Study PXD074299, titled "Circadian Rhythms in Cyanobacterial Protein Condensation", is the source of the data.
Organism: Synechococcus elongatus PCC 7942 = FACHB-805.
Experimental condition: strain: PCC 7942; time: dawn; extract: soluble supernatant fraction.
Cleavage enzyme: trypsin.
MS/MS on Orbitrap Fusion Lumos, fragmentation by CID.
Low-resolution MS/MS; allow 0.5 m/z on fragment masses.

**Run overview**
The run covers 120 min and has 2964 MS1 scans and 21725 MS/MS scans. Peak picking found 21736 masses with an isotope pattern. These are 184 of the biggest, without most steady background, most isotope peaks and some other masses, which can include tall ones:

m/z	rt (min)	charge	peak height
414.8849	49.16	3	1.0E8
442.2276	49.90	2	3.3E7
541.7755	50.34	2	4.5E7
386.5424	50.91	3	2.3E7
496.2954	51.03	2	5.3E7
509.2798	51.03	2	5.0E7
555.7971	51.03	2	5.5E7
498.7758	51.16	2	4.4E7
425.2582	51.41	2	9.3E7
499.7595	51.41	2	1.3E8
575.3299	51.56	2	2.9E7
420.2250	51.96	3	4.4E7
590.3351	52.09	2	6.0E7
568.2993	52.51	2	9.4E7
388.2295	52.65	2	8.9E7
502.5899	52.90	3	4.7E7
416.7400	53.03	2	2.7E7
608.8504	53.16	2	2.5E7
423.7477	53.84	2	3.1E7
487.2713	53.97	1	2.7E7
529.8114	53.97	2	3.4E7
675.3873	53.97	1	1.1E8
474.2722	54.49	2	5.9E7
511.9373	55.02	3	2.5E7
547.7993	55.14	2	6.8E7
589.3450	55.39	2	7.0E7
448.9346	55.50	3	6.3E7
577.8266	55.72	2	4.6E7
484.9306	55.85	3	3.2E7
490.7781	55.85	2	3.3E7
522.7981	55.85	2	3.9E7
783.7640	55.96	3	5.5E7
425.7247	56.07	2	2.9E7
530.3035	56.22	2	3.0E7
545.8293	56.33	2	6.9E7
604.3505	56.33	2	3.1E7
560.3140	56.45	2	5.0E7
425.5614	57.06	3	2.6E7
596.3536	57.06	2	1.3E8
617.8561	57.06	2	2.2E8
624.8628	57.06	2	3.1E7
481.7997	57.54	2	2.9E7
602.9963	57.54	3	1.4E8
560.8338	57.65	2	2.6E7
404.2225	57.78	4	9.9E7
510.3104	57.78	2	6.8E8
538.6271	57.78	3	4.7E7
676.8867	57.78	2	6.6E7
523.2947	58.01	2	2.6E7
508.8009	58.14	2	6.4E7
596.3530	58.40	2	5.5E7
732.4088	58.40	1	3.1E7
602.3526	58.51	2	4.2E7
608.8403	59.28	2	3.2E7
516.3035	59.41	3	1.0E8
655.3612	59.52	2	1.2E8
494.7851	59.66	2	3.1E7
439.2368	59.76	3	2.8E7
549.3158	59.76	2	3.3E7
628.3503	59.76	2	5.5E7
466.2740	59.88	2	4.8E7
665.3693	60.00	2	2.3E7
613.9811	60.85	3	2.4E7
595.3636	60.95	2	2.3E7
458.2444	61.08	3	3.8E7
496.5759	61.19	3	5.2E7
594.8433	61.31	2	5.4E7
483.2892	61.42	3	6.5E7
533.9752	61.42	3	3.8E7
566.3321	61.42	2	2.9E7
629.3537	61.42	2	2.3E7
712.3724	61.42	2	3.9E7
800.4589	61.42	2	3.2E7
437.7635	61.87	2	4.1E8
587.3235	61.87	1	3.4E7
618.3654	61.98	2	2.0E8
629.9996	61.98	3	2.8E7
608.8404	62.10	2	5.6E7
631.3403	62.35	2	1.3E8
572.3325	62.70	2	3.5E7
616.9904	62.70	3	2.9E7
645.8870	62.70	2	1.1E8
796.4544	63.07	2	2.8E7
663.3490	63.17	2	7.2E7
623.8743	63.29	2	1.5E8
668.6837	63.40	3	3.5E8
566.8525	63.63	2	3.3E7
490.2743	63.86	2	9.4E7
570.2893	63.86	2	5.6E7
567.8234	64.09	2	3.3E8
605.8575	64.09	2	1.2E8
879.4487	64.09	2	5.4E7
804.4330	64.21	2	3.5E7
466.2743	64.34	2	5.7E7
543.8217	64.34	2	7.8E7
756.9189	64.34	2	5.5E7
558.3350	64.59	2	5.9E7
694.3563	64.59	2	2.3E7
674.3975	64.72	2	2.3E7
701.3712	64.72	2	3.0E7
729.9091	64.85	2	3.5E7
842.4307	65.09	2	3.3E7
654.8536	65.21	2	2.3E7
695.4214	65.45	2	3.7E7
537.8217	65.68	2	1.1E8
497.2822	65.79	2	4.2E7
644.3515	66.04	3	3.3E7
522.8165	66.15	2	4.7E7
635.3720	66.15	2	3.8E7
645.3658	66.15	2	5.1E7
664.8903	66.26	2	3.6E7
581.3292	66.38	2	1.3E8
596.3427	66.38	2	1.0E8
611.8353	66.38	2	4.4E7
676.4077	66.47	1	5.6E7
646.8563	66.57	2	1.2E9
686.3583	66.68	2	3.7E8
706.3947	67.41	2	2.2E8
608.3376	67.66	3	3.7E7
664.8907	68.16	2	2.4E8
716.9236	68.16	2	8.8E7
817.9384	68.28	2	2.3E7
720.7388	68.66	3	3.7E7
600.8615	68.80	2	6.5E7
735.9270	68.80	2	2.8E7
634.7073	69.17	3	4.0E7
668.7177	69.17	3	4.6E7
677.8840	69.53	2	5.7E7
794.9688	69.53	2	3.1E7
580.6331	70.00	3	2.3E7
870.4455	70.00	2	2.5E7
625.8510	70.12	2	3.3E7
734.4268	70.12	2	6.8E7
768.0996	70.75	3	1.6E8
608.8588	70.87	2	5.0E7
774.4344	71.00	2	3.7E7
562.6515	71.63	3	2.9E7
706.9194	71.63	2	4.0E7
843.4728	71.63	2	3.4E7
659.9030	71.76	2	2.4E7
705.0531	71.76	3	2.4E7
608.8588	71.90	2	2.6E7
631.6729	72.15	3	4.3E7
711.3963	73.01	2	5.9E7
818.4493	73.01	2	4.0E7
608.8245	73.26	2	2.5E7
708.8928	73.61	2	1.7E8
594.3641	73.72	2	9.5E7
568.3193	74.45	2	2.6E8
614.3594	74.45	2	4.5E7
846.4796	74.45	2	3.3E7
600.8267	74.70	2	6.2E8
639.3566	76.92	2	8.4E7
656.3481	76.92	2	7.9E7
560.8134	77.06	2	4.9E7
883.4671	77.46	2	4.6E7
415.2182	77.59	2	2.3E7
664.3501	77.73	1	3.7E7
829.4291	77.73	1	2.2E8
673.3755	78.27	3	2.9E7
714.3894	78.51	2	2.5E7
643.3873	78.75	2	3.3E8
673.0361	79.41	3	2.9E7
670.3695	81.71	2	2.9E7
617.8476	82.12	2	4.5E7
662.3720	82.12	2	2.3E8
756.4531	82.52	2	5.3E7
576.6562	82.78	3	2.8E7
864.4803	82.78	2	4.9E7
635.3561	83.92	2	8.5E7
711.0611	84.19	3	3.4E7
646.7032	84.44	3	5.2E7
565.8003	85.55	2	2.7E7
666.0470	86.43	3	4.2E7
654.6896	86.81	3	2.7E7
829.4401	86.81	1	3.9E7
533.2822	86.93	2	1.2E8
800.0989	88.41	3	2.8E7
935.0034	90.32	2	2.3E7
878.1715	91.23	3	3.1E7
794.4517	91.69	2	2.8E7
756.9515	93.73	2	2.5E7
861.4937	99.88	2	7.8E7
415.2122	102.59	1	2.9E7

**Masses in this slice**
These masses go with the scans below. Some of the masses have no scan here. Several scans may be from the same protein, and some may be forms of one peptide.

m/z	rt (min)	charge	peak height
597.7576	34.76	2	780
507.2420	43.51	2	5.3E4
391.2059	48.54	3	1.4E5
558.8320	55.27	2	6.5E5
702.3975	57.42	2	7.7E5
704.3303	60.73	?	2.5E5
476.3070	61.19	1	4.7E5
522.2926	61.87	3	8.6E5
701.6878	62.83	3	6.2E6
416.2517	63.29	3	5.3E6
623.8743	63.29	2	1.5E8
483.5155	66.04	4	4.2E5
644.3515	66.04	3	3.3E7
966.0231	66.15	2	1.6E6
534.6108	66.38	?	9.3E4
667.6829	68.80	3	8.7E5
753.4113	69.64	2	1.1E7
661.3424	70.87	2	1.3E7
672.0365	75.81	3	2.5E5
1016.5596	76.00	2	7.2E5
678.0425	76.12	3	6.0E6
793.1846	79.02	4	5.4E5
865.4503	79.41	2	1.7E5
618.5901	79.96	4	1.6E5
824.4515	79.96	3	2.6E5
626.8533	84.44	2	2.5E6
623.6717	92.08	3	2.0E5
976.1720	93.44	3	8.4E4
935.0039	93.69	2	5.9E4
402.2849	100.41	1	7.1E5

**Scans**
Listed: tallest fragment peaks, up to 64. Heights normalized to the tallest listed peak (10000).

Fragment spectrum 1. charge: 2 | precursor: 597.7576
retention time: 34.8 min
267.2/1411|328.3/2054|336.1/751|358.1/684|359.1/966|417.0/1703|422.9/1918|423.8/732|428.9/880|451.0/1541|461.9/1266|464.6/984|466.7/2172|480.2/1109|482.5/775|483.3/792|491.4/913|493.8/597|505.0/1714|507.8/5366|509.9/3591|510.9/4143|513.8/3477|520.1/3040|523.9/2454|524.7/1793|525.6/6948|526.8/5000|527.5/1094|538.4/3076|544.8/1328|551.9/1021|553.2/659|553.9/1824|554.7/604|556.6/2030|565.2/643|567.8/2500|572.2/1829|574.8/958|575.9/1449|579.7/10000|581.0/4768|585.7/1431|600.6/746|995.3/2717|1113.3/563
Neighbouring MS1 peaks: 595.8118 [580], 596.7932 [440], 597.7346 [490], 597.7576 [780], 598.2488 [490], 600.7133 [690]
Putative IDs: unassigned

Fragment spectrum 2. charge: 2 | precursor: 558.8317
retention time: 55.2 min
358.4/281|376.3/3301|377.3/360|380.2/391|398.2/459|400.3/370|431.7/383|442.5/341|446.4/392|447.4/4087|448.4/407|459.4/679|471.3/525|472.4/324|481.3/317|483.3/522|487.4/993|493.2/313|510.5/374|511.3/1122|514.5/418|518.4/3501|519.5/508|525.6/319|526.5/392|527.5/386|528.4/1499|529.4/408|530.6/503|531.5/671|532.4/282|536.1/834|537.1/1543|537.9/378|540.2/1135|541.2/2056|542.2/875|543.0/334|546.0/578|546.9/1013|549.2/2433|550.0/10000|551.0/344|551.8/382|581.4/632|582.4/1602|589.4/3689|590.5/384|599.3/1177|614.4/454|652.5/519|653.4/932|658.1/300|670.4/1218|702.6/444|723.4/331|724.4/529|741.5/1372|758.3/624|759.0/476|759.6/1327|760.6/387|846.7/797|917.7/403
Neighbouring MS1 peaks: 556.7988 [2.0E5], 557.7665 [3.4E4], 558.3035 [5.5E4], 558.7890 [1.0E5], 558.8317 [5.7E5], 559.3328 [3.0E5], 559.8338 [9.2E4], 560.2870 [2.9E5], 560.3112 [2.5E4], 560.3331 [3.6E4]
Putative IDs:
1. QAASGLAAAK[+229.1629] (very strong, 99%)
Marked peaks: 376.3 [y1], 377.3 [y1 13C], 447.4 [y2], 448.4 [y2 13C], 511.3 [b6-NH3], 518.4 [y3], 519.5 [y3 13C], 528.4 [b6], 529.4 [b6 13C], 550.0 [parent-H2O^2+], 581.4 [b7-H2O], 582.4 [b7-NH3], 589.4 [y4], 590.5 [y4 13C], 599.3 [b7], 653.4 [b8-NH3], 670.4 [b8], 702.6 [y5], 723.4 [b9-H2O], 724.4 [b9-NH3], 741.5 [b9], 759.6 [y6], 760.6 [y6 13C], 846.7 [y7], 917.7 [y8]

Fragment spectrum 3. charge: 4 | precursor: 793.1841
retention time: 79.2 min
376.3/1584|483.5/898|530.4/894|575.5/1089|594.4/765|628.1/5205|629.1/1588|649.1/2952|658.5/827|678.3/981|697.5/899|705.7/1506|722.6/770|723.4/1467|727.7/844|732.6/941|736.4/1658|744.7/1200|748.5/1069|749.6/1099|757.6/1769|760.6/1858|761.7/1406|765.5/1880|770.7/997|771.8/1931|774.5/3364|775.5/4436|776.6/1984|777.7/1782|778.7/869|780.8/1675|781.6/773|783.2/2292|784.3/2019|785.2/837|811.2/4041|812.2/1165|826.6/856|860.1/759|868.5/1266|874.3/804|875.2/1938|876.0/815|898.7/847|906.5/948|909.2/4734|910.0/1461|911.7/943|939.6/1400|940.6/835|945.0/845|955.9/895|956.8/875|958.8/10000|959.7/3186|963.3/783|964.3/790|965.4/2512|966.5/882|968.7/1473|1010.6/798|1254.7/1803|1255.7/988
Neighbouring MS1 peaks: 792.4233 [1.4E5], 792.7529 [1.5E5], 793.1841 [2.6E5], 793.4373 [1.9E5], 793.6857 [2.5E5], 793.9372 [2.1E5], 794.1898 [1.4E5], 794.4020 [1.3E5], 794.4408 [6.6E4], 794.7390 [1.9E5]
Putative IDs:
1. [+229.1629]-ALTPTAIVTHGTIDPVVPFAAGEEIHQR (strong, 90%)
Marked peaks: 594.4 [b4-H2O], 628.1 [y11^2+], 775.5 [y14^2+], 811.2 [y6 or b14^2+], 909.2 [b16^2+], 958.8 [b17^2+], 1010.6 [y9]

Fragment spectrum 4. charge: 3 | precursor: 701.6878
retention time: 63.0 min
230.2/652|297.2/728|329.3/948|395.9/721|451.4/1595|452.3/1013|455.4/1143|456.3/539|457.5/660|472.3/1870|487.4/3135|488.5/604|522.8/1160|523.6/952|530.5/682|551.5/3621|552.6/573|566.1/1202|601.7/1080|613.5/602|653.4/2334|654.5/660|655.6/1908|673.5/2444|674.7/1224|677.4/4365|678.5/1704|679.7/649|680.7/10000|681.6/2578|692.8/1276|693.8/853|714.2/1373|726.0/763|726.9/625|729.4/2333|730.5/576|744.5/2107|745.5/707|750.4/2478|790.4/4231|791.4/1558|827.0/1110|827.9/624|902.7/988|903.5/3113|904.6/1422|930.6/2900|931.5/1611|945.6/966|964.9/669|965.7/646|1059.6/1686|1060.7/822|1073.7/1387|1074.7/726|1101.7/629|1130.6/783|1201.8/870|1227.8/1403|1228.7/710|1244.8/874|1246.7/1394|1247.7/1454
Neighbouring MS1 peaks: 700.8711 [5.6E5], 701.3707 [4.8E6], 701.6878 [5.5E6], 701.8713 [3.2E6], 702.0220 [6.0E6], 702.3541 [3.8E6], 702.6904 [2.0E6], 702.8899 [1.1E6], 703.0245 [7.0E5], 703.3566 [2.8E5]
Putative IDs:
1. [+229.1629]-AGM[+15.9949]TAPQAAGVIHSDFER (very strong, 99%)
Marked peaks: 451.4 [y3], 487.4 [b3-H2O or b8^2+], 522.8 [b9^2+], 530.5 [y9^2+], 551.5 [b10^2+], 566.1 [y10^2+], 601.7 [y11^2+ or y17^3+], 653.4 [y5], 654.5 [y5 13C], 677.4 [b5], 678.5 [b5 13C], 714.2 [y13^2+], 726.0 [b13^2+], 790.4 [y6], 791.4 [y6 13C], 827.0 [b15^2+], 903.5 [y7], 904.6 [y7 13C], 945.6 [a8], 964.9 [b17^2+], 1059.6 [y9], 1060.7 [y9 13C], 1101.7 [b10], 1130.6 [y10], 1201.8 [y11]

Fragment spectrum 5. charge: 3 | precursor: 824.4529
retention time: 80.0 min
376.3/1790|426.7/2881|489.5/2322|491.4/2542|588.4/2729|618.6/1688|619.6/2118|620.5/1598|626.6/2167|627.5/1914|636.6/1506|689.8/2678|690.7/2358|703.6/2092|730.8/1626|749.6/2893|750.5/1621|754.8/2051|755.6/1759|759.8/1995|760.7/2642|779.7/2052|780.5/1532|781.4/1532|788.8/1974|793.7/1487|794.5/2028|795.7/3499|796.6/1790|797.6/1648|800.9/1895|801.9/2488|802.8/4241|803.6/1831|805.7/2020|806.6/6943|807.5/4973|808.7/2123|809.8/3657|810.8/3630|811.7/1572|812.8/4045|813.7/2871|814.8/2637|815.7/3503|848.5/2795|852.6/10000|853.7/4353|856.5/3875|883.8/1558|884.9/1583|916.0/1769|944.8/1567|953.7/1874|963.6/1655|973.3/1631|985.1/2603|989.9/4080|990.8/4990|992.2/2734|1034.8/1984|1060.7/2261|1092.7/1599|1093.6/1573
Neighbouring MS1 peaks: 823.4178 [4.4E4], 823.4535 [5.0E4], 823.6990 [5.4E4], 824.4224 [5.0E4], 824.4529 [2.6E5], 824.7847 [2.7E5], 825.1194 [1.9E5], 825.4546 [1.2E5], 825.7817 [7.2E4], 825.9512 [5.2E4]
Putative IDs:
1. [+229.1629]-QFMIVDEAQNLTPHEIK[+229.1629] (very strong, 99%)
Marked peaks: 376.3 [y1], 489.5 [y2], 618.6 [y3], 636.6 [b3], 703.6 [b10^2+], 749.6 [b4], 750.5 [b4 13C], 812.8 [y12^2+], 848.5 [b5], 852.6 [y5], 853.7 [y5 13C], 953.7 [y6], 963.6 [b6], 992.2 [b15^2+], 1092.7 [b7]

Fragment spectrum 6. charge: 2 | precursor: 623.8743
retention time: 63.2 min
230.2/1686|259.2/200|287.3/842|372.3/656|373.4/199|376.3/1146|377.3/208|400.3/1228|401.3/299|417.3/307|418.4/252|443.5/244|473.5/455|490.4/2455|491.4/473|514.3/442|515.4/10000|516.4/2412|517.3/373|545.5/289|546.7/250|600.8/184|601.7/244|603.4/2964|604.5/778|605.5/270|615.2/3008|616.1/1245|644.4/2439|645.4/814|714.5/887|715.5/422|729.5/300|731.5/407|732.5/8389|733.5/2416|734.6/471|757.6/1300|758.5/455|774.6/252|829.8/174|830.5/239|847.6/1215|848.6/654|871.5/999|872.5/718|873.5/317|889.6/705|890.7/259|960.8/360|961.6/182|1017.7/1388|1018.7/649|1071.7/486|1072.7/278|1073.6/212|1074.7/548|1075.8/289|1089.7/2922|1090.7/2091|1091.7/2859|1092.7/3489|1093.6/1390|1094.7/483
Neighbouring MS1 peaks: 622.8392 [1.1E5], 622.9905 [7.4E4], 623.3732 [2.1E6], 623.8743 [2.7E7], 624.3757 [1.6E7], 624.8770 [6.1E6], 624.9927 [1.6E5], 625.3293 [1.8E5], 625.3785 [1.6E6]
Putative IDs:
1. [+229.1629]-GLDEINK[+229.1629] (very strong, 99%)
Marked peaks: 259.2 [a1], 287.3 [b1], 372.3 [a2], 376.3 [y1], 377.3 [y1 13C], 400.3 [b2], 401.3 [b2 13C], 473.5 [y2-NH3], 490.4 [y2], 491.4 [y2 13C], 515.4 [b3], 516.4 [b3 13C], 603.4 [y3], 604.5 [y3 13C], 615.2 [parent-H2O^2+], 644.4 [b4], 645.4 [b4 13C], 714.5 [y4-H2O], 729.5 [a5], 732.5 [y4], 733.5 [y4 13C], 757.6 [b5], 758.5 [b5 13C], 830.5 [y5-NH3], 847.6 [y5], 848.6 [y5 13C], 871.5 [b6], 872.5 [b6 13C], 960.8 [y6], 961.6 [y6 13C]

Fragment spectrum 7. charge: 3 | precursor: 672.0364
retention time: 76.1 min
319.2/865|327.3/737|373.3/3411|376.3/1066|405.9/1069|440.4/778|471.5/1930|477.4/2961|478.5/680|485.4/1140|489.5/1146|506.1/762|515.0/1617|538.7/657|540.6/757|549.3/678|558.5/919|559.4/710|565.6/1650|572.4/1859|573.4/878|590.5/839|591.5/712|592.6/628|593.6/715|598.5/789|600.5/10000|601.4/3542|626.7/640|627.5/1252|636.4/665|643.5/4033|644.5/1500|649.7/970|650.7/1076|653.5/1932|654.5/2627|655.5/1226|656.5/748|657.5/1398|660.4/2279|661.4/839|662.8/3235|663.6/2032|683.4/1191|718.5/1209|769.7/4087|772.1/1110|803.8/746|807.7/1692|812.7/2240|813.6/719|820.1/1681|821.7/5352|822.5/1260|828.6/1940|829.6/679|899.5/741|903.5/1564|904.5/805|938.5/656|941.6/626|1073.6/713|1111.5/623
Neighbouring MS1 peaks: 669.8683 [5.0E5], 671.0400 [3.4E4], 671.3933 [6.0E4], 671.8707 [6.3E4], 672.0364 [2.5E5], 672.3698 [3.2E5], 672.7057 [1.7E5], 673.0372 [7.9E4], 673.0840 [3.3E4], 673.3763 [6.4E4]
Putative IDs:
1. [+229.1629]-LAALTEISSSE[-18.0106]QTVPTR (very weak, 15%)
2. [+229.1629]-LAALTEISSS[-18.0106]EQTVPTR (very weak, 10%)
3. [+229.1629]-LAALTEISS[-18.0106]SEQTVPTR (very weak, 5%)
Marked peaks, assuming the first: 373.3 [y3], 485.4 [b3], 506.1 [b8-H2O^2+], 515.0 [b8^2+], 558.5 [b9^2+], 598.5 [b4], 657.5 [b11^2+], 683.4 [y6-H2O], 772.1 [b13^2+], 812.7 [y7 or b14-H2O^2+], 821.7 [b14^2+], 828.6 [b6], 829.6 [b6 13C], 899.5 [y8], 941.6 [b7], 1073.6 [y10]

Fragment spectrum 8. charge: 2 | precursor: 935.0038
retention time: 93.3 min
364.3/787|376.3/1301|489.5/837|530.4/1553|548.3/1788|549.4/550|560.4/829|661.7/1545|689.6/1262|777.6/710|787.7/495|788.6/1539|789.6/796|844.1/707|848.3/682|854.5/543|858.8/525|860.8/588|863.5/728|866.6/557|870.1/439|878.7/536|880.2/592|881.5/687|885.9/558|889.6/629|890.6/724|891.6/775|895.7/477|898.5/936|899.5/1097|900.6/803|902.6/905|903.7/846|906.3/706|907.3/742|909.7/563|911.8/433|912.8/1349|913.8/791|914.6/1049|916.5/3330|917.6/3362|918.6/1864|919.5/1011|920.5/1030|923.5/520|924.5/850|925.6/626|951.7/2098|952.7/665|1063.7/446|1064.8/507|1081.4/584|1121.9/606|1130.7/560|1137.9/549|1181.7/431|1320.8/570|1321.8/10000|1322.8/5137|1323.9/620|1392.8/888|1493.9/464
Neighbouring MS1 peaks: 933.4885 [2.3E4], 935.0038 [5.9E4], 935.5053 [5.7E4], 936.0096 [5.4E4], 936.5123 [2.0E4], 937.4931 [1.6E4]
Putative IDs:
1. TFDLAPSWYVEALK[+229.1629] (very strong, 99%)
Marked peaks: 364.3 [b3], 376.3 [y1], 489.5 [y2], 530.4 [b5-H2O], 548.3 [b5], 549.4 [b5 13C], 560.4 [y3], 661.7 [y9^2+], 689.6 [y4], 788.6 [y5], 789.6 [y5 13C], 951.7 [y6], 952.7 [y6 13C], 1063.7 [b9-H2O], 1081.4 [b9], 1137.9 [y7], 1321.8 [y9], 1322.8 [y9 13C], 1392.8 [y10], 1493.9 [b13]

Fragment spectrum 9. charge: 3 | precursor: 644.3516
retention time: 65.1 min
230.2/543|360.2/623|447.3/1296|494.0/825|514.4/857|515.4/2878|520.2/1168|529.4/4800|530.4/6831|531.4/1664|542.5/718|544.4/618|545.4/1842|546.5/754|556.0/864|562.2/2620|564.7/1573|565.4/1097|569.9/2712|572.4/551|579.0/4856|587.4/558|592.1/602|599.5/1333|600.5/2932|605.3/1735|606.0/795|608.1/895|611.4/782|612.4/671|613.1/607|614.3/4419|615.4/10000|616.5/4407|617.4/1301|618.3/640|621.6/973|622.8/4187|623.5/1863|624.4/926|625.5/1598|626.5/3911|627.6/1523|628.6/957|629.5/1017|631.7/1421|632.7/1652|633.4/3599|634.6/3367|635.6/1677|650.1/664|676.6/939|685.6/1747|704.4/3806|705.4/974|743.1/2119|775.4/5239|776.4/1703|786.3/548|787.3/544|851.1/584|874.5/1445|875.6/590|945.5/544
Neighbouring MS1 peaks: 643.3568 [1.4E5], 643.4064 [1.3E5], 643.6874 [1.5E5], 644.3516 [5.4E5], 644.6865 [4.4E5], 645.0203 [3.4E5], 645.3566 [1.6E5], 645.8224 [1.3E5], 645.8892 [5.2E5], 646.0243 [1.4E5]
Putative IDs:
1. SK[+229.1629]TPLTEAVAAADSQGR (very strong, 99%)
Marked peaks: 360.2 [y3], 447.3 [y4], 494.0 [b7^2+], 529.4 [b8^2+], 544.4 [y5-H2O], 562.2 [y5], 569.9 [b9-H2O^2+], 579.0 [b9^2+], 614.3 [b10^2+], 633.4 [y6], 650.1 [b11^2+], 676.6 [b12-H2O^2+], 685.6 [b12^2+], 704.4 [y7], 705.4 [y7 13C], 743.1 [b13^2+], 775.4 [y8], 776.4 [y8 13C], 786.3 [b14^2+], 874.5 [y9], 875.6 [y9 13C], 945.5 [y10]

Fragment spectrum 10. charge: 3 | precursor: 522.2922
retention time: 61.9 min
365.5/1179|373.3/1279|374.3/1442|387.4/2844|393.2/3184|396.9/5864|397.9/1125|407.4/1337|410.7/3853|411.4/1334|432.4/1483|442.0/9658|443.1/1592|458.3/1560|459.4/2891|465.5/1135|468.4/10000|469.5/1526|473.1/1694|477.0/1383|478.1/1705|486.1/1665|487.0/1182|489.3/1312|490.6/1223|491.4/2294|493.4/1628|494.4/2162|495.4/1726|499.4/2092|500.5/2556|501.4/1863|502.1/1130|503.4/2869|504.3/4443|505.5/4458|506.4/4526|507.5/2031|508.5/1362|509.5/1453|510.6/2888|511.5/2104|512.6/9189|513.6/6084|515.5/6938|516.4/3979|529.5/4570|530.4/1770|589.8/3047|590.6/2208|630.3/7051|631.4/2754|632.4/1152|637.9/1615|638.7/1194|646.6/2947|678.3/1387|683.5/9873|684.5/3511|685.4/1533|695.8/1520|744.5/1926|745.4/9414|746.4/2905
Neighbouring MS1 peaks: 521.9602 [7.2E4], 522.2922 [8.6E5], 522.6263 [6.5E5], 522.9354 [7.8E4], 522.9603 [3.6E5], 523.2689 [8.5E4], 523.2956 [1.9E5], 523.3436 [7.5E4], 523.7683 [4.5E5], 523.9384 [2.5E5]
Putative IDs:
1. [+229.1629]-LVSPGHDDGALVR (very strong, 99%)
Marked peaks: 373.3 [y7^2+], 387.4 [y3], 410.7 [b6^2+], 442.0 [y8^2+], 458.3 [y4], 468.4 [b7^2+], 515.5 [y5], 529.5 [b3], 530.4 [b3 13C], 589.8 [b10^2+], 630.3 [y6], 631.4 [y6 13C], 646.6 [b11^2+], 683.5 [b5], 684.5 [b5 13C], 745.4 [y7], 746.4 [y7 13C]

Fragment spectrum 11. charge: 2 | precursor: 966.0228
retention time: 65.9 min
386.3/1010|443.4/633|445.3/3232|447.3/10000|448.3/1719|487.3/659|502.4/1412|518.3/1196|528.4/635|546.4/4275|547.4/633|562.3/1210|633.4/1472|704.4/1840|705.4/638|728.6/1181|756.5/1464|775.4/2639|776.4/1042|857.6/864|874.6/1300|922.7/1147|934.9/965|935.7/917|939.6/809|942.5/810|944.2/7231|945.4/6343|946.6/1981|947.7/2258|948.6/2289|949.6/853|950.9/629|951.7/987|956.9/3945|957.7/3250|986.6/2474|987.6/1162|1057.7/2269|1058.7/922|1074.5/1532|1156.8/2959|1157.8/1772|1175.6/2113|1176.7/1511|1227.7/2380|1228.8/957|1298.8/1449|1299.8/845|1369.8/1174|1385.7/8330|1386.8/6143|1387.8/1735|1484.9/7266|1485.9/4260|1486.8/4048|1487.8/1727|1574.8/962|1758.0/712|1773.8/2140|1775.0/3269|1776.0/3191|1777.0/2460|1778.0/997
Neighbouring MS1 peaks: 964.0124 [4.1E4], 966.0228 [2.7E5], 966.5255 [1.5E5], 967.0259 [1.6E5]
The same neutral mass as scan 9, at another charge. Shared peaks include that scan's y4, y5, y6, y7, y8 and y9.
Putative IDs:
1. SK[+229.1629]TPLTEAVAAADSQGR (very strong, 99%)
Marked peaks: 445.3 [b2], 447.3 [y4], 448.3 [y4 13C], 518.3 [a3], 528.4 [b3-H2O], 546.4 [b3], 547.4 [b3 13C], 562.3 [y5], 633.4 [y6], 704.4 [y7], 705.4 [y7 13C], 728.6 [a5], 756.5 [b5], 775.4 [y8], 776.4 [y8 13C], 857.6 [b6], 874.6 [y9], 922.7 [y16^2+], 956.9 [parent-H2O^2+], 986.6 [b7], 987.6 [b7 13C], 1057.7 [b8], 1058.7 [b8 13C], 1074.5 [y11], 1156.8 [b9], 1157.8 [b9 13C], 1175.6 [y12], 1176.7 [y12 13C], 1227.7 [b10], 1228.8 [b10 13C], 1298.8 [b11], 1299.8 [b11 13C], 1369.8 [b12], 1385.7 [y14], 1386.8 [y14 13C], 1484.9 [b13], 1485.9 [b13 13C], 1486.8 [y15], 1487.8 [y15 13C]

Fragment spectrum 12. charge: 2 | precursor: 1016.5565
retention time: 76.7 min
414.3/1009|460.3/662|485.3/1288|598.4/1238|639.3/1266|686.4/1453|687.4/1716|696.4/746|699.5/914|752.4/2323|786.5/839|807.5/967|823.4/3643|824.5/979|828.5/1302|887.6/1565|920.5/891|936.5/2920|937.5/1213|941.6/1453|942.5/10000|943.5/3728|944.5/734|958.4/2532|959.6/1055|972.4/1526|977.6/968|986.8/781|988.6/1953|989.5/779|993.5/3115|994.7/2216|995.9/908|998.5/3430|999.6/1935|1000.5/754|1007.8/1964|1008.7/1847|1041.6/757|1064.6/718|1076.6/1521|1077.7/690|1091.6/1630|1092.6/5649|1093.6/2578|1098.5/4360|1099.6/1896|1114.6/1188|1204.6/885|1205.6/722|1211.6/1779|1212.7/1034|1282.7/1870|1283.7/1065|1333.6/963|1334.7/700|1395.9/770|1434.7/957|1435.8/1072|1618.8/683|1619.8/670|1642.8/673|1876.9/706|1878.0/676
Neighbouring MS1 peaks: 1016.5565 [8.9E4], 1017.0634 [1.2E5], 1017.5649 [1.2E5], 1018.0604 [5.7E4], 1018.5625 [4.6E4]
Putative IDs:
1. [+229.1629]-LAALTEISSSEQTVPTR (strong, 90%)
Marked peaks: 414.3 [b2], 485.3 [b3], 598.4 [b4], 699.5 [b5], 828.5 [b6], 941.6 [b7], 1007.8 [parent-H2O^2+], 1091.6 [y10], 1204.6 [y11], 1205.6 [y11 13C], 1333.6 [y12], 1334.7 [y12 13C], 1434.7 [y13], 1435.8 [y13 13C], 1618.8 [y15], 1619.8 [y15 13C], 1642.8 [b14-NH3]

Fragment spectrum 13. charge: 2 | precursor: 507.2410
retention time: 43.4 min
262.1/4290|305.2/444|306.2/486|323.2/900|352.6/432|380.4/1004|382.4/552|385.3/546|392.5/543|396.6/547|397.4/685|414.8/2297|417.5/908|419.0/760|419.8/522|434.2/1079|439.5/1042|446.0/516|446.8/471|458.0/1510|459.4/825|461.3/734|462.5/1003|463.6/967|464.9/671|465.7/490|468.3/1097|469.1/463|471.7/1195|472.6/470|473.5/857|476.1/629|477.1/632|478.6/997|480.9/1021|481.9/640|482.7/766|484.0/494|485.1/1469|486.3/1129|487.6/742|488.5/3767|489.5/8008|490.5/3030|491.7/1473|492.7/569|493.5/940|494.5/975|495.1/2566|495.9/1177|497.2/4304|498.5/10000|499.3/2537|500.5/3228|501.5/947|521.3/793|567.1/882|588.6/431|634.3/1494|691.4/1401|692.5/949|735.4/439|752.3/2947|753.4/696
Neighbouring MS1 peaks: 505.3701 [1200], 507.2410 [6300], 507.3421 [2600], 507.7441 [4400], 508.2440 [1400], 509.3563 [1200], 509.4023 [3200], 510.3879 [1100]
Putative IDs:
1. ANHGLSGDSR (very strong, 99%)
Marked peaks: 262.1 [y2], 305.2 [b3-H2O], 306.2 [b3-NH3], 323.2 [b3], 414.8 [y8^2+], 434.2 [y4], 471.7 [y9^2+], 498.5 [parent-H2O^2+], 521.3 [y5], 634.3 [y6], 691.4 [y7], 735.4 [b8-NH3], 752.3 [b8], 753.4 [b8 13C]

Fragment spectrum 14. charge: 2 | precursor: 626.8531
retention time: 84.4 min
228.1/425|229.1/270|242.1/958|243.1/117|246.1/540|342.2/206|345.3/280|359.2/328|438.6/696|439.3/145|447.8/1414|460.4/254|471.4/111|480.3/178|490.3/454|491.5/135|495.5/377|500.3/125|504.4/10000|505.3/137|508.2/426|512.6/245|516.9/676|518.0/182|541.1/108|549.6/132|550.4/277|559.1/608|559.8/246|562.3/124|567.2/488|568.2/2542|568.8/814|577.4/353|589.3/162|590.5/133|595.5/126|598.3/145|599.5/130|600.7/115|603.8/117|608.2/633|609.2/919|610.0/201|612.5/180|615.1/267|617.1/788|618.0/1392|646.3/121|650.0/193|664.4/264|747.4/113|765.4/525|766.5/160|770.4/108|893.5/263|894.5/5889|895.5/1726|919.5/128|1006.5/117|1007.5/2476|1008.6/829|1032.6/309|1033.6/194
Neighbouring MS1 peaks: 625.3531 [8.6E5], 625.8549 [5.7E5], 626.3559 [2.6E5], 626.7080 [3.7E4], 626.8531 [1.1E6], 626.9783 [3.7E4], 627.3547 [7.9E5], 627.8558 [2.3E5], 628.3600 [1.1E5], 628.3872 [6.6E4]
Putative IDs:
1. [+229.1629]-FLSSTELQV (very strong, 99%)
Marked peaks: 228.1 [y2-H2O], 246.1 [y2], 342.2 [y3-NH3], 359.2 [y3], 490.3 [b2], 491.5 [b2 13C], 577.4 [b3], 618.0 [parent-H2O^2+], 664.4 [b4], 765.4 [b5], 766.5 [b5 13C], 894.5 [b6], 895.5 [b6 13C], 1007.5 [b7], 1008.6 [b7 13C]

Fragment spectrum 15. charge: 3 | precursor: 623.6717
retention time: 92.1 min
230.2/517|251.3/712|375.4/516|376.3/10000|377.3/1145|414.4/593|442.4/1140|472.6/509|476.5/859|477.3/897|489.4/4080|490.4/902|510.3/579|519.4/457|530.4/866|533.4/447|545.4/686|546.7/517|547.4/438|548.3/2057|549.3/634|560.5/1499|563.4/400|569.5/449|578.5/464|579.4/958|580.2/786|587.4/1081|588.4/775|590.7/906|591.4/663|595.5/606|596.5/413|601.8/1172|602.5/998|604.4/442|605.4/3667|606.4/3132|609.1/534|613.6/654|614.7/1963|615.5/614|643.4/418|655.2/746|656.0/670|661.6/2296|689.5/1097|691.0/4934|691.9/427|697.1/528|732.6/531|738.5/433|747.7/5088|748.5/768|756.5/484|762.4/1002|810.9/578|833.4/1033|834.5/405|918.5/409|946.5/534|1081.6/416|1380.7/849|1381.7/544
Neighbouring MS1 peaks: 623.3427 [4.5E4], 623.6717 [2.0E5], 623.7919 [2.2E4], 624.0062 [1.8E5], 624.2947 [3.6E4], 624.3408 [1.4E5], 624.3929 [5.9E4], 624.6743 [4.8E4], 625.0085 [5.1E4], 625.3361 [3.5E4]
Same neutral mass as scan 8, in a different charge state. The peaks in common include scan 8's b5, b9, y1, y2, y3, y4 and y9^2+.
Putative IDs:
1. TFDLAPSWYVEALK[+229.1629] (very strong, 99%)
Marked peaks: 376.3 [y1], 377.3 [y1 13C], 476.5 [y6^2+], 477.3 [b4], 489.4 [y2], 490.4 [y2 13C], 530.4 [b5-H2O], 548.3 [b5], 549.3 [b5 13C], 560.5 [y3], 569.5 [y7^2+], 590.7 [b10^2+], 661.6 [y9^2+], 689.5 [y4], 691.0 [b12^2+], 697.1 [y10^2+], 738.5 [b13-H2O^2+], 747.7 [b13^2+], 810.9 [y12^2+], 918.5 [b8], 1081.6 [b9], 1380.7 [b12], 1381.7 [b12 13C]

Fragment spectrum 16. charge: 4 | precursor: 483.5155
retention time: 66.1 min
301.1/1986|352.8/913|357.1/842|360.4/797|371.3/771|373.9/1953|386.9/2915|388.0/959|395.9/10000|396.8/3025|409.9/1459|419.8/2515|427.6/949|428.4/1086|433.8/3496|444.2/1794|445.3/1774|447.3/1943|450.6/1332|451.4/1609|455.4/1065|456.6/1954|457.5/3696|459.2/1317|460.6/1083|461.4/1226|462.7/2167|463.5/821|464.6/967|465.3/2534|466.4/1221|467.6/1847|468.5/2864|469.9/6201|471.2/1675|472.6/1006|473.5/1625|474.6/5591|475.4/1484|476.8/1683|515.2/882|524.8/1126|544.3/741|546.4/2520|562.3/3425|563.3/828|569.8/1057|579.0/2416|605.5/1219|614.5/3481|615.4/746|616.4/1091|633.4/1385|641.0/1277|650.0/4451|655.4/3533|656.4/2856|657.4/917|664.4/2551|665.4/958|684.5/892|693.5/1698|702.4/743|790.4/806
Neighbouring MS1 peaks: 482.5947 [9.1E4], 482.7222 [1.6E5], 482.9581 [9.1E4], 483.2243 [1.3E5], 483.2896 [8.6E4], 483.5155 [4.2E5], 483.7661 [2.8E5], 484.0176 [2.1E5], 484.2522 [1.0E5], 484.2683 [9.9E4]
The same neutral mass as scan 9, at another charge. Recurring here: scan 9's b9^2+, b10^2+, b11^2+, y3, y4, y5 and y6.
Putative IDs:
1. SK[+229.1629]TPLTEAVAAADSQGR (very strong, 99%)
Marked peaks: 360.4 [y3], 447.3 [y4], 473.5 [y10^2+], 544.3 [y5-H2O], 546.4 [b3], 562.3 [y5], 563.3 [y5 13C], 579.0 [b9^2+], 614.5 [b10^2+], 633.4 [y6], 650.0 [b11^2+], 693.5 [y14^2+]

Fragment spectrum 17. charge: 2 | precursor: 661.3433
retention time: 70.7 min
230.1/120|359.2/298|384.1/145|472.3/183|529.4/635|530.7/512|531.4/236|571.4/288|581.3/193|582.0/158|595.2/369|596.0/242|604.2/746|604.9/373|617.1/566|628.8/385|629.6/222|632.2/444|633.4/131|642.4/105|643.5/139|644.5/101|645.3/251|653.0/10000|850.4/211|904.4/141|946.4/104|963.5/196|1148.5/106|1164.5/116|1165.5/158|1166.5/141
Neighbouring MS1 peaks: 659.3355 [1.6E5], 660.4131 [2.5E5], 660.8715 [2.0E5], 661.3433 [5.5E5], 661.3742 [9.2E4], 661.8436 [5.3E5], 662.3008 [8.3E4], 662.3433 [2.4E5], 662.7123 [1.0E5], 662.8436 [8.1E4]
Putative IDs:
1. [+229.1629]-ELGMPFREN (very strong, 99%)
Marked peaks: 359.2 [b1], 472.3 [b2], 529.4 [b3], 595.2 [b8^2+], 645.3 [y5-NH3], 850.4 [y7], 904.4 [b6]

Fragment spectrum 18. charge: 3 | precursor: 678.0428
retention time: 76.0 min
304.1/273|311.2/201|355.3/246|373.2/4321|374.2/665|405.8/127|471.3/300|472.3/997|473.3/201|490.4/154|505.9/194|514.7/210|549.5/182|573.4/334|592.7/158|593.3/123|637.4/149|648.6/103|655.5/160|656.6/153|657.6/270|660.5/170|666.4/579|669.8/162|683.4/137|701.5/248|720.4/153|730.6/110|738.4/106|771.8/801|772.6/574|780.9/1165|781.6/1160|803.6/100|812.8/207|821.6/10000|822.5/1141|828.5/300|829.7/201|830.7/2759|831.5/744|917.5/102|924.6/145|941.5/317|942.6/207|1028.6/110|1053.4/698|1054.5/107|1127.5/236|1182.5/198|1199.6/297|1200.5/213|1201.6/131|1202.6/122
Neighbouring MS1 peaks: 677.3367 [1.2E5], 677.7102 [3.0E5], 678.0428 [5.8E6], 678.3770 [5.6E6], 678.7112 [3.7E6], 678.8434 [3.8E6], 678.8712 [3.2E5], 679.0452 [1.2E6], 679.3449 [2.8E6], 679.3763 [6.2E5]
Putative IDs:
1. [+229.1629]-LAALTEISSSEQTVPTR (very strong, 99%)
Marked peaks: 355.3 [y3-H2O], 373.2 [y3], 374.2 [y3 13C], 471.3 [b7^2+], 472.3 [y4], 473.3 [y4 13C], 573.4 [y5], 657.6 [b11-H2O^2+], 666.4 [b11^2+], 701.5 [y6], 771.8 [b13-H2O^2+], 780.9 [b13^2+], 821.6 [b14-H2O^2+], 828.5 [b6], 830.7 [b14^2+], 917.5 [y8], 941.5 [b7], 942.6 [b7 13C], 1028.6 [b8]

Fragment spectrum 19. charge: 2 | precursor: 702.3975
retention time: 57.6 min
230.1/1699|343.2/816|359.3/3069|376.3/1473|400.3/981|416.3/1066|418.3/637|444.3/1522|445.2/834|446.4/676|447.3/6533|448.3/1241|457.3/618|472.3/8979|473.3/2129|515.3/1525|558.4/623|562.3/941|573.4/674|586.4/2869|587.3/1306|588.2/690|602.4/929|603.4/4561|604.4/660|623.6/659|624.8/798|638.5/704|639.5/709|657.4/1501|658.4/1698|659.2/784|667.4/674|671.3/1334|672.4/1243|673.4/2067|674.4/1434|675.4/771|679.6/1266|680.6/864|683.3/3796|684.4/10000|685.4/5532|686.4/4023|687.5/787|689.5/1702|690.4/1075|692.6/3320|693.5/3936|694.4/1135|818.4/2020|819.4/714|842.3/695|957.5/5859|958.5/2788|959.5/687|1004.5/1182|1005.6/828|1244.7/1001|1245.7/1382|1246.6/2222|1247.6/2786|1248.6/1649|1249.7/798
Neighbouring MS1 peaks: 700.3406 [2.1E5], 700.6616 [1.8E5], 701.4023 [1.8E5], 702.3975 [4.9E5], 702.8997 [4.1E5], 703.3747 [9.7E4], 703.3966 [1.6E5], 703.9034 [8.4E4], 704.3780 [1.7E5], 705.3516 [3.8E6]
Putative IDs:
1. [+229.1629]-GLGEGAQN[+0.9840]AK[+229.1629] (very strong, 99%)
Marked peaks: 359.3 [y1-NH3], 376.3 [y1], 400.3 [b2], 447.3 [y2], 448.3 [y2 13C], 457.3 [b3], 558.4 [a4], 562.3 [y3], 586.4 [b4], 587.3 [b4 13C], 673.4 [y4-NH3], 693.5 [parent-H2O^2+], 818.4 [y6], 819.4 [y6 13C], 842.3 [b7], 957.5 [b8], 958.5 [b8 13C], 1004.5 [y8], 1005.6 [y8 13C]

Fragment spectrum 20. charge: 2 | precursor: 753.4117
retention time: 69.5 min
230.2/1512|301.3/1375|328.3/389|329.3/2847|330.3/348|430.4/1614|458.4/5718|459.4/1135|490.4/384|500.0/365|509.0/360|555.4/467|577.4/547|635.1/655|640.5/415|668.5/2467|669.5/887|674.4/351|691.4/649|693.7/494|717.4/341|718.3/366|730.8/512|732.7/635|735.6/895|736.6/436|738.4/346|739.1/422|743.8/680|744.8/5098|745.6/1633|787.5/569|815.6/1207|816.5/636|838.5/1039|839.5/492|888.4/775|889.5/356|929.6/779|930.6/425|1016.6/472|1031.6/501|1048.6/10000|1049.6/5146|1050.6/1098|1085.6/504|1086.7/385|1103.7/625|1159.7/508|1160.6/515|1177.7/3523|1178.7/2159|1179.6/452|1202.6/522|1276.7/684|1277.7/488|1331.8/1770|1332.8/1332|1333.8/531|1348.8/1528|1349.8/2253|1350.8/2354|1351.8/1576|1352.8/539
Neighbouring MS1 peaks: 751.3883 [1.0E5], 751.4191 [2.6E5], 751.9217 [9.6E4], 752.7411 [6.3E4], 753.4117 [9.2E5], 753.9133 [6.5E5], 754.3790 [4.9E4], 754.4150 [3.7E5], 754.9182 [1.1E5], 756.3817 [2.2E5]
Putative IDs:
1. [+229.1629]-VEPIFNSSVER (very strong, 99%)
Marked peaks: 301.3 [a1], 329.3 [b1], 430.4 [a2], 458.4 [b2], 459.4 [b2 13C], 490.4 [y4], 555.4 [b3], 577.4 [y5], 640.5 [a4], 668.5 [b4], 669.5 [b4 13C], 674.4 [y6-NH3], 691.4 [y6], 744.8 [parent-H2O^2+], 787.5 [a5], 815.6 [b5], 816.5 [b5 13C], 838.5 [y7], 839.5 [y7 13C], 929.6 [b6], 930.6 [b6 13C], 1016.6 [b7], 1031.6 [y9-NH3], 1048.6 [y9], 1049.6 [y9 13C], 1085.6 [b8-H2O], 1103.7 [b8], 1159.7 [y10-H2O], 1160.6 [y10-NH3], 1177.7 [y10], 1178.7 [y10 13C], 1202.6 [b9], 1331.8 [b10], 1332.8 [b10 13C]

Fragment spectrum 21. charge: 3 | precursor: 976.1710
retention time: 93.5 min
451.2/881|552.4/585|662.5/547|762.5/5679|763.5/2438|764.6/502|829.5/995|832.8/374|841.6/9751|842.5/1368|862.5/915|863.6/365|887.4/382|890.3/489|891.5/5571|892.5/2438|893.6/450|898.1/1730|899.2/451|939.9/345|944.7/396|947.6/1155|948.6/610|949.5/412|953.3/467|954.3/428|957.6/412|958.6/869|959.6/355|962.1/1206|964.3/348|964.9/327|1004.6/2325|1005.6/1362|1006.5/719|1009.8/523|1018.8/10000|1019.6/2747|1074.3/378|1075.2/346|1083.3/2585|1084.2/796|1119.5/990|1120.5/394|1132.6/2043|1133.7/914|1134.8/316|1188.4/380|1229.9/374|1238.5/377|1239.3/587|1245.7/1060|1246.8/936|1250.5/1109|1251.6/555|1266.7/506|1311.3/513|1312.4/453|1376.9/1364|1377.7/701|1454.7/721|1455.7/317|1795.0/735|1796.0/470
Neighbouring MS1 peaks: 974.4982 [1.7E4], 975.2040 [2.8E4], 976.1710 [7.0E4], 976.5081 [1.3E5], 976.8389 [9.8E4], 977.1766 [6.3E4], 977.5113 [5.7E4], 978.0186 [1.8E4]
Putative IDs:
1. [+229.1629]-QQNYQDLM[+15.9949]GMNLLQIEPLTYIR (moderate, 70%)
2. [+229.1629]-QQNYQDLMGM[+15.9949]NLLQIEPLTYIR (very weak, 25%)
Marked peaks, assuming the first: 451.2 [y3], 552.4 [y4], 762.5 [y6], 841.6 [b12^2+], 891.5 [y7], 892.5 [y7 13C], 898.1 [b13^2+], 962.1 [b14^2+], 1004.6 [y8], 1005.6 [y8 13C], 1006.5 [b6], 1018.8 [y17^2+ or b15^2+], 1083.3 [b16^2+], 1119.5 [b7], 1120.5 [b7 13C], 1132.6 [y9], 1133.7 [y9 13C], 1245.7 [y10], 1246.8 [y10 13C], 1266.7 [b8], 1311.3 [b20-H2O^2+], 1376.9 [b21^2+], 1454.7 [b10], 1455.7 [b10 13C], 1795.0 [b13], 1796.0 [b13 13C]

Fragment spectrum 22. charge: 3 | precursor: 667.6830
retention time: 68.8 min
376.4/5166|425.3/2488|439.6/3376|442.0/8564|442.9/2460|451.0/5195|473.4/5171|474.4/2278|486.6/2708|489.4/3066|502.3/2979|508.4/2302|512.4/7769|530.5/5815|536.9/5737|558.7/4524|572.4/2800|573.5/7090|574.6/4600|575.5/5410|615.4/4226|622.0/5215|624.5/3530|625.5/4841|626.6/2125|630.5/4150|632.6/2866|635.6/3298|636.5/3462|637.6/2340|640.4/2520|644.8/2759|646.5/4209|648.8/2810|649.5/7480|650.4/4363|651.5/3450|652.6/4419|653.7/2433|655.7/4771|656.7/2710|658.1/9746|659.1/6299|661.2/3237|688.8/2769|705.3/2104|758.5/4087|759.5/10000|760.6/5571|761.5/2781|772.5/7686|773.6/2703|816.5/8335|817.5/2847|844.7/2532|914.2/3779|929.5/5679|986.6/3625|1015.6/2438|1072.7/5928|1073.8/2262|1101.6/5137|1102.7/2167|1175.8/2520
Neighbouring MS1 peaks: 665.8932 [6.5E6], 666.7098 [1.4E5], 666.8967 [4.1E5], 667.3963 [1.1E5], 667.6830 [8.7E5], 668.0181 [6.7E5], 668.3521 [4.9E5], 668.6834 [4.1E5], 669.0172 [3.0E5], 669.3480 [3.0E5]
Putative IDs:
1. [+229.1629]-GASQGEGLGN[+0.9840]QFLSHIR (strong, 85%)
2. [+229.1629]-GASQGEGLGNQ[+0.9840]FLSHIR (very weak, 15%)
Marked peaks, assuming the first: 425.3 [y3], 508.4 [y8^2+], 512.4 [y4], 536.9 [y9^2+], 572.4 [y16^3+], 615.4 [b11^2+], 622.0 [y11^2+], 625.5 [y5], 626.6 [y5 13C], 688.8 [b12^2+], 759.5 [b6], 760.6 [b6 13C], 772.5 [y6], 773.6 [y6 13C], 816.5 [b7], 817.5 [b7 13C], 914.2 [b16^2+], 929.5 [b8], 986.6 [b9], 1015.6 [y8], 1072.7 [y9], 1073.8 [y9 13C], 1101.6 [b10], 1102.7 [b10 13C]

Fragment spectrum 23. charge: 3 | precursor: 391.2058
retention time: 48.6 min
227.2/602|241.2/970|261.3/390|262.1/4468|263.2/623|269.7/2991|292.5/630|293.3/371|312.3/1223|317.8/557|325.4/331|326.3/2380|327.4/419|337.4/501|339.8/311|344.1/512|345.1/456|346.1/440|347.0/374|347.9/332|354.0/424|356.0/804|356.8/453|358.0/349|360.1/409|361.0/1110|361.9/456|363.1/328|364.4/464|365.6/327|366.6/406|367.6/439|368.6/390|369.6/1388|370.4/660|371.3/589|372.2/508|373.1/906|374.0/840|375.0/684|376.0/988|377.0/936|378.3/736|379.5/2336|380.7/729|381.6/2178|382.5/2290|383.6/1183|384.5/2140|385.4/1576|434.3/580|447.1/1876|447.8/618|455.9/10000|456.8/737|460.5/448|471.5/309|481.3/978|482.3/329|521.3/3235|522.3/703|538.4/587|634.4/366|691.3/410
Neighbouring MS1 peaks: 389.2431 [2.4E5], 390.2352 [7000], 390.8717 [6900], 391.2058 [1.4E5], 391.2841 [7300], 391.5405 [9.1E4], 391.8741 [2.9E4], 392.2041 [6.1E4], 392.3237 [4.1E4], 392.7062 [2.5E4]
Compared with scan 13, the neutral mass is about 158.13 Da heavier. Shared peaks include that scan's y2, y4, y5 and y7. Moved by the same mass: scan 13's b3 to 481.3 (b2 here).
Putative IDs:
1. [+229.1629]-NHGLSGDSR (very strong, 99%)
Marked peaks: 241.2 [b2^2+], 262.1 [y2], 269.7 [b3^2+], 326.3 [b4^2+], 369.6 [b5^2+], 434.3 [y4], 455.9 [b7^2+], 481.3 [b2], 482.3 [b2 13C], 521.3 [y5], 522.3 [y5 13C], 538.4 [b3], 691.3 [y7]

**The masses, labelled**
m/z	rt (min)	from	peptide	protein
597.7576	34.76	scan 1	no label	-
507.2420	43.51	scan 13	ANHGLSGDSR	cpcA1 (or a close relative)
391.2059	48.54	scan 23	[+229.1629]-NHGLSGDSR	cpcA1 (or a close relative)
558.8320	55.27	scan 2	QAASGLAAAK[+229.1629]	cpcA1 (or a close relative)
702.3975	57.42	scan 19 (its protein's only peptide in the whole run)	[+229.1629]-GLGEGAQN[+0.9840]AK[+229.1629]	rplE (rests on one peptide)
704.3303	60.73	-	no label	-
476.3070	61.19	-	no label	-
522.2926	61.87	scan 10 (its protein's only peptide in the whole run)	[+229.1629]-LVSPGHDDGALVR	Alpha-mannosidase (Q31MI6) (rests on one peptide)
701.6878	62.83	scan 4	[+229.1629]-AGM[+15.9949]TAPQAAGVIHSDFER	ychF
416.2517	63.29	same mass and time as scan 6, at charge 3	[+229.1629]-GLDEINK[+229.1629]	cpcA1 (or a close relative)
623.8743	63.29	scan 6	[+229.1629]-GLDEINK[+229.1629]	cpcA1 (or a close relative)
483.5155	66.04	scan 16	SK[+229.1629]TPLTEAVAAADSQGR	cpcA1 (or a close relative)
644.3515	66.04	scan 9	SK[+229.1629]TPLTEAVAAADSQGR	cpcA1 (or a close relative)
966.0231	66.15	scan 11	SK[+229.1629]TPLTEAVAAADSQGR	cpcA1 (or a close relative)
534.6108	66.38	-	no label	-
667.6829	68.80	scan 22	[+229.1629]-GASQGEGLGN[+0.9840]QFLSHIR (site uncertain)	ychF
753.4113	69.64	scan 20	[+229.1629]-VEPIFNSSVER	Uncharacterized protein (Q31KJ4)
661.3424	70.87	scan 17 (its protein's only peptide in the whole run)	[+229.1629]-ELGMPFREN	rplE (rests on one peptide)
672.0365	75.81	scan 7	[+229.1629]-LAALTEISSSE[-18.0106]QTVPTR (only a guess)	ychF, if the peptide is right
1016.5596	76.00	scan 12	[+229.1629]-LAALTEISSSEQTVPTR	ychF
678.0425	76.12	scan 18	[+229.1629]-LAALTEISSSEQTVPTR	ychF
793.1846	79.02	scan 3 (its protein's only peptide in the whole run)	[+229.1629]-ALTPTAIVTHGTIDPVVPFAAGEEIHQR	Esterase (Q8GMR9) (rests on one peptide)
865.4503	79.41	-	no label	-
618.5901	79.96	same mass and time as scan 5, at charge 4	[+229.1629]-QFMIVDEAQNLTPHEIK[+229.1629]	gpsA
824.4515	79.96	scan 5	[+229.1629]-QFMIVDEAQNLTPHEIK[+229.1629]	gpsA
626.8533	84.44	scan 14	[+229.1629]-FLSSTELQV	cpcA1
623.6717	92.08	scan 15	TFDLAPSWYVEALK[+229.1629]	cpcA1 (or a close relative)
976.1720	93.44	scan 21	[+229.1629]-QQNYQDLM[+15.9949]GMNLLQIEPLTYIR (site uncertain)	gpsA
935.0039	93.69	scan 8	TFDLAPSWYVEALK[+229.1629]	cpcA1 (or a close relative)
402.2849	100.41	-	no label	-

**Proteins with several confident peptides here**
- Scans 2, 6, 8, 9, 11, 13, 14, 15, 16 and 23: 7 peptides of C-phycocyanin alpha subunit (cpcA1, P13530). These scans cover residues 2-27, 34-43, 115-135 and 139-148 of its 163 residues. 6 of the peptides could also come from a close relative.
- Scans 4, 12, 18 and 22: 3 peptides of Ribosome-binding ATPase YchF (ychF, Q31QT3). These scans cover residues 51-67, 79-95 and 297-314 of its 363 residues. Scan 7 may belong here too.
- Scans 5 and 21: 2 peptides of Glycerol-3-phosphate dehydrogenase [NAD(P)+] (gpsA, A0A0H3K3Z4). These scans cover residues 659-680 and 687-703 of its 770 residues.
- Scans 17 and 19: 2 peptides of Large ribosomal subunit protein uL5 (rplE, Q31L19). These scans cover residues 38-47 and 171-179 of its 179 residues.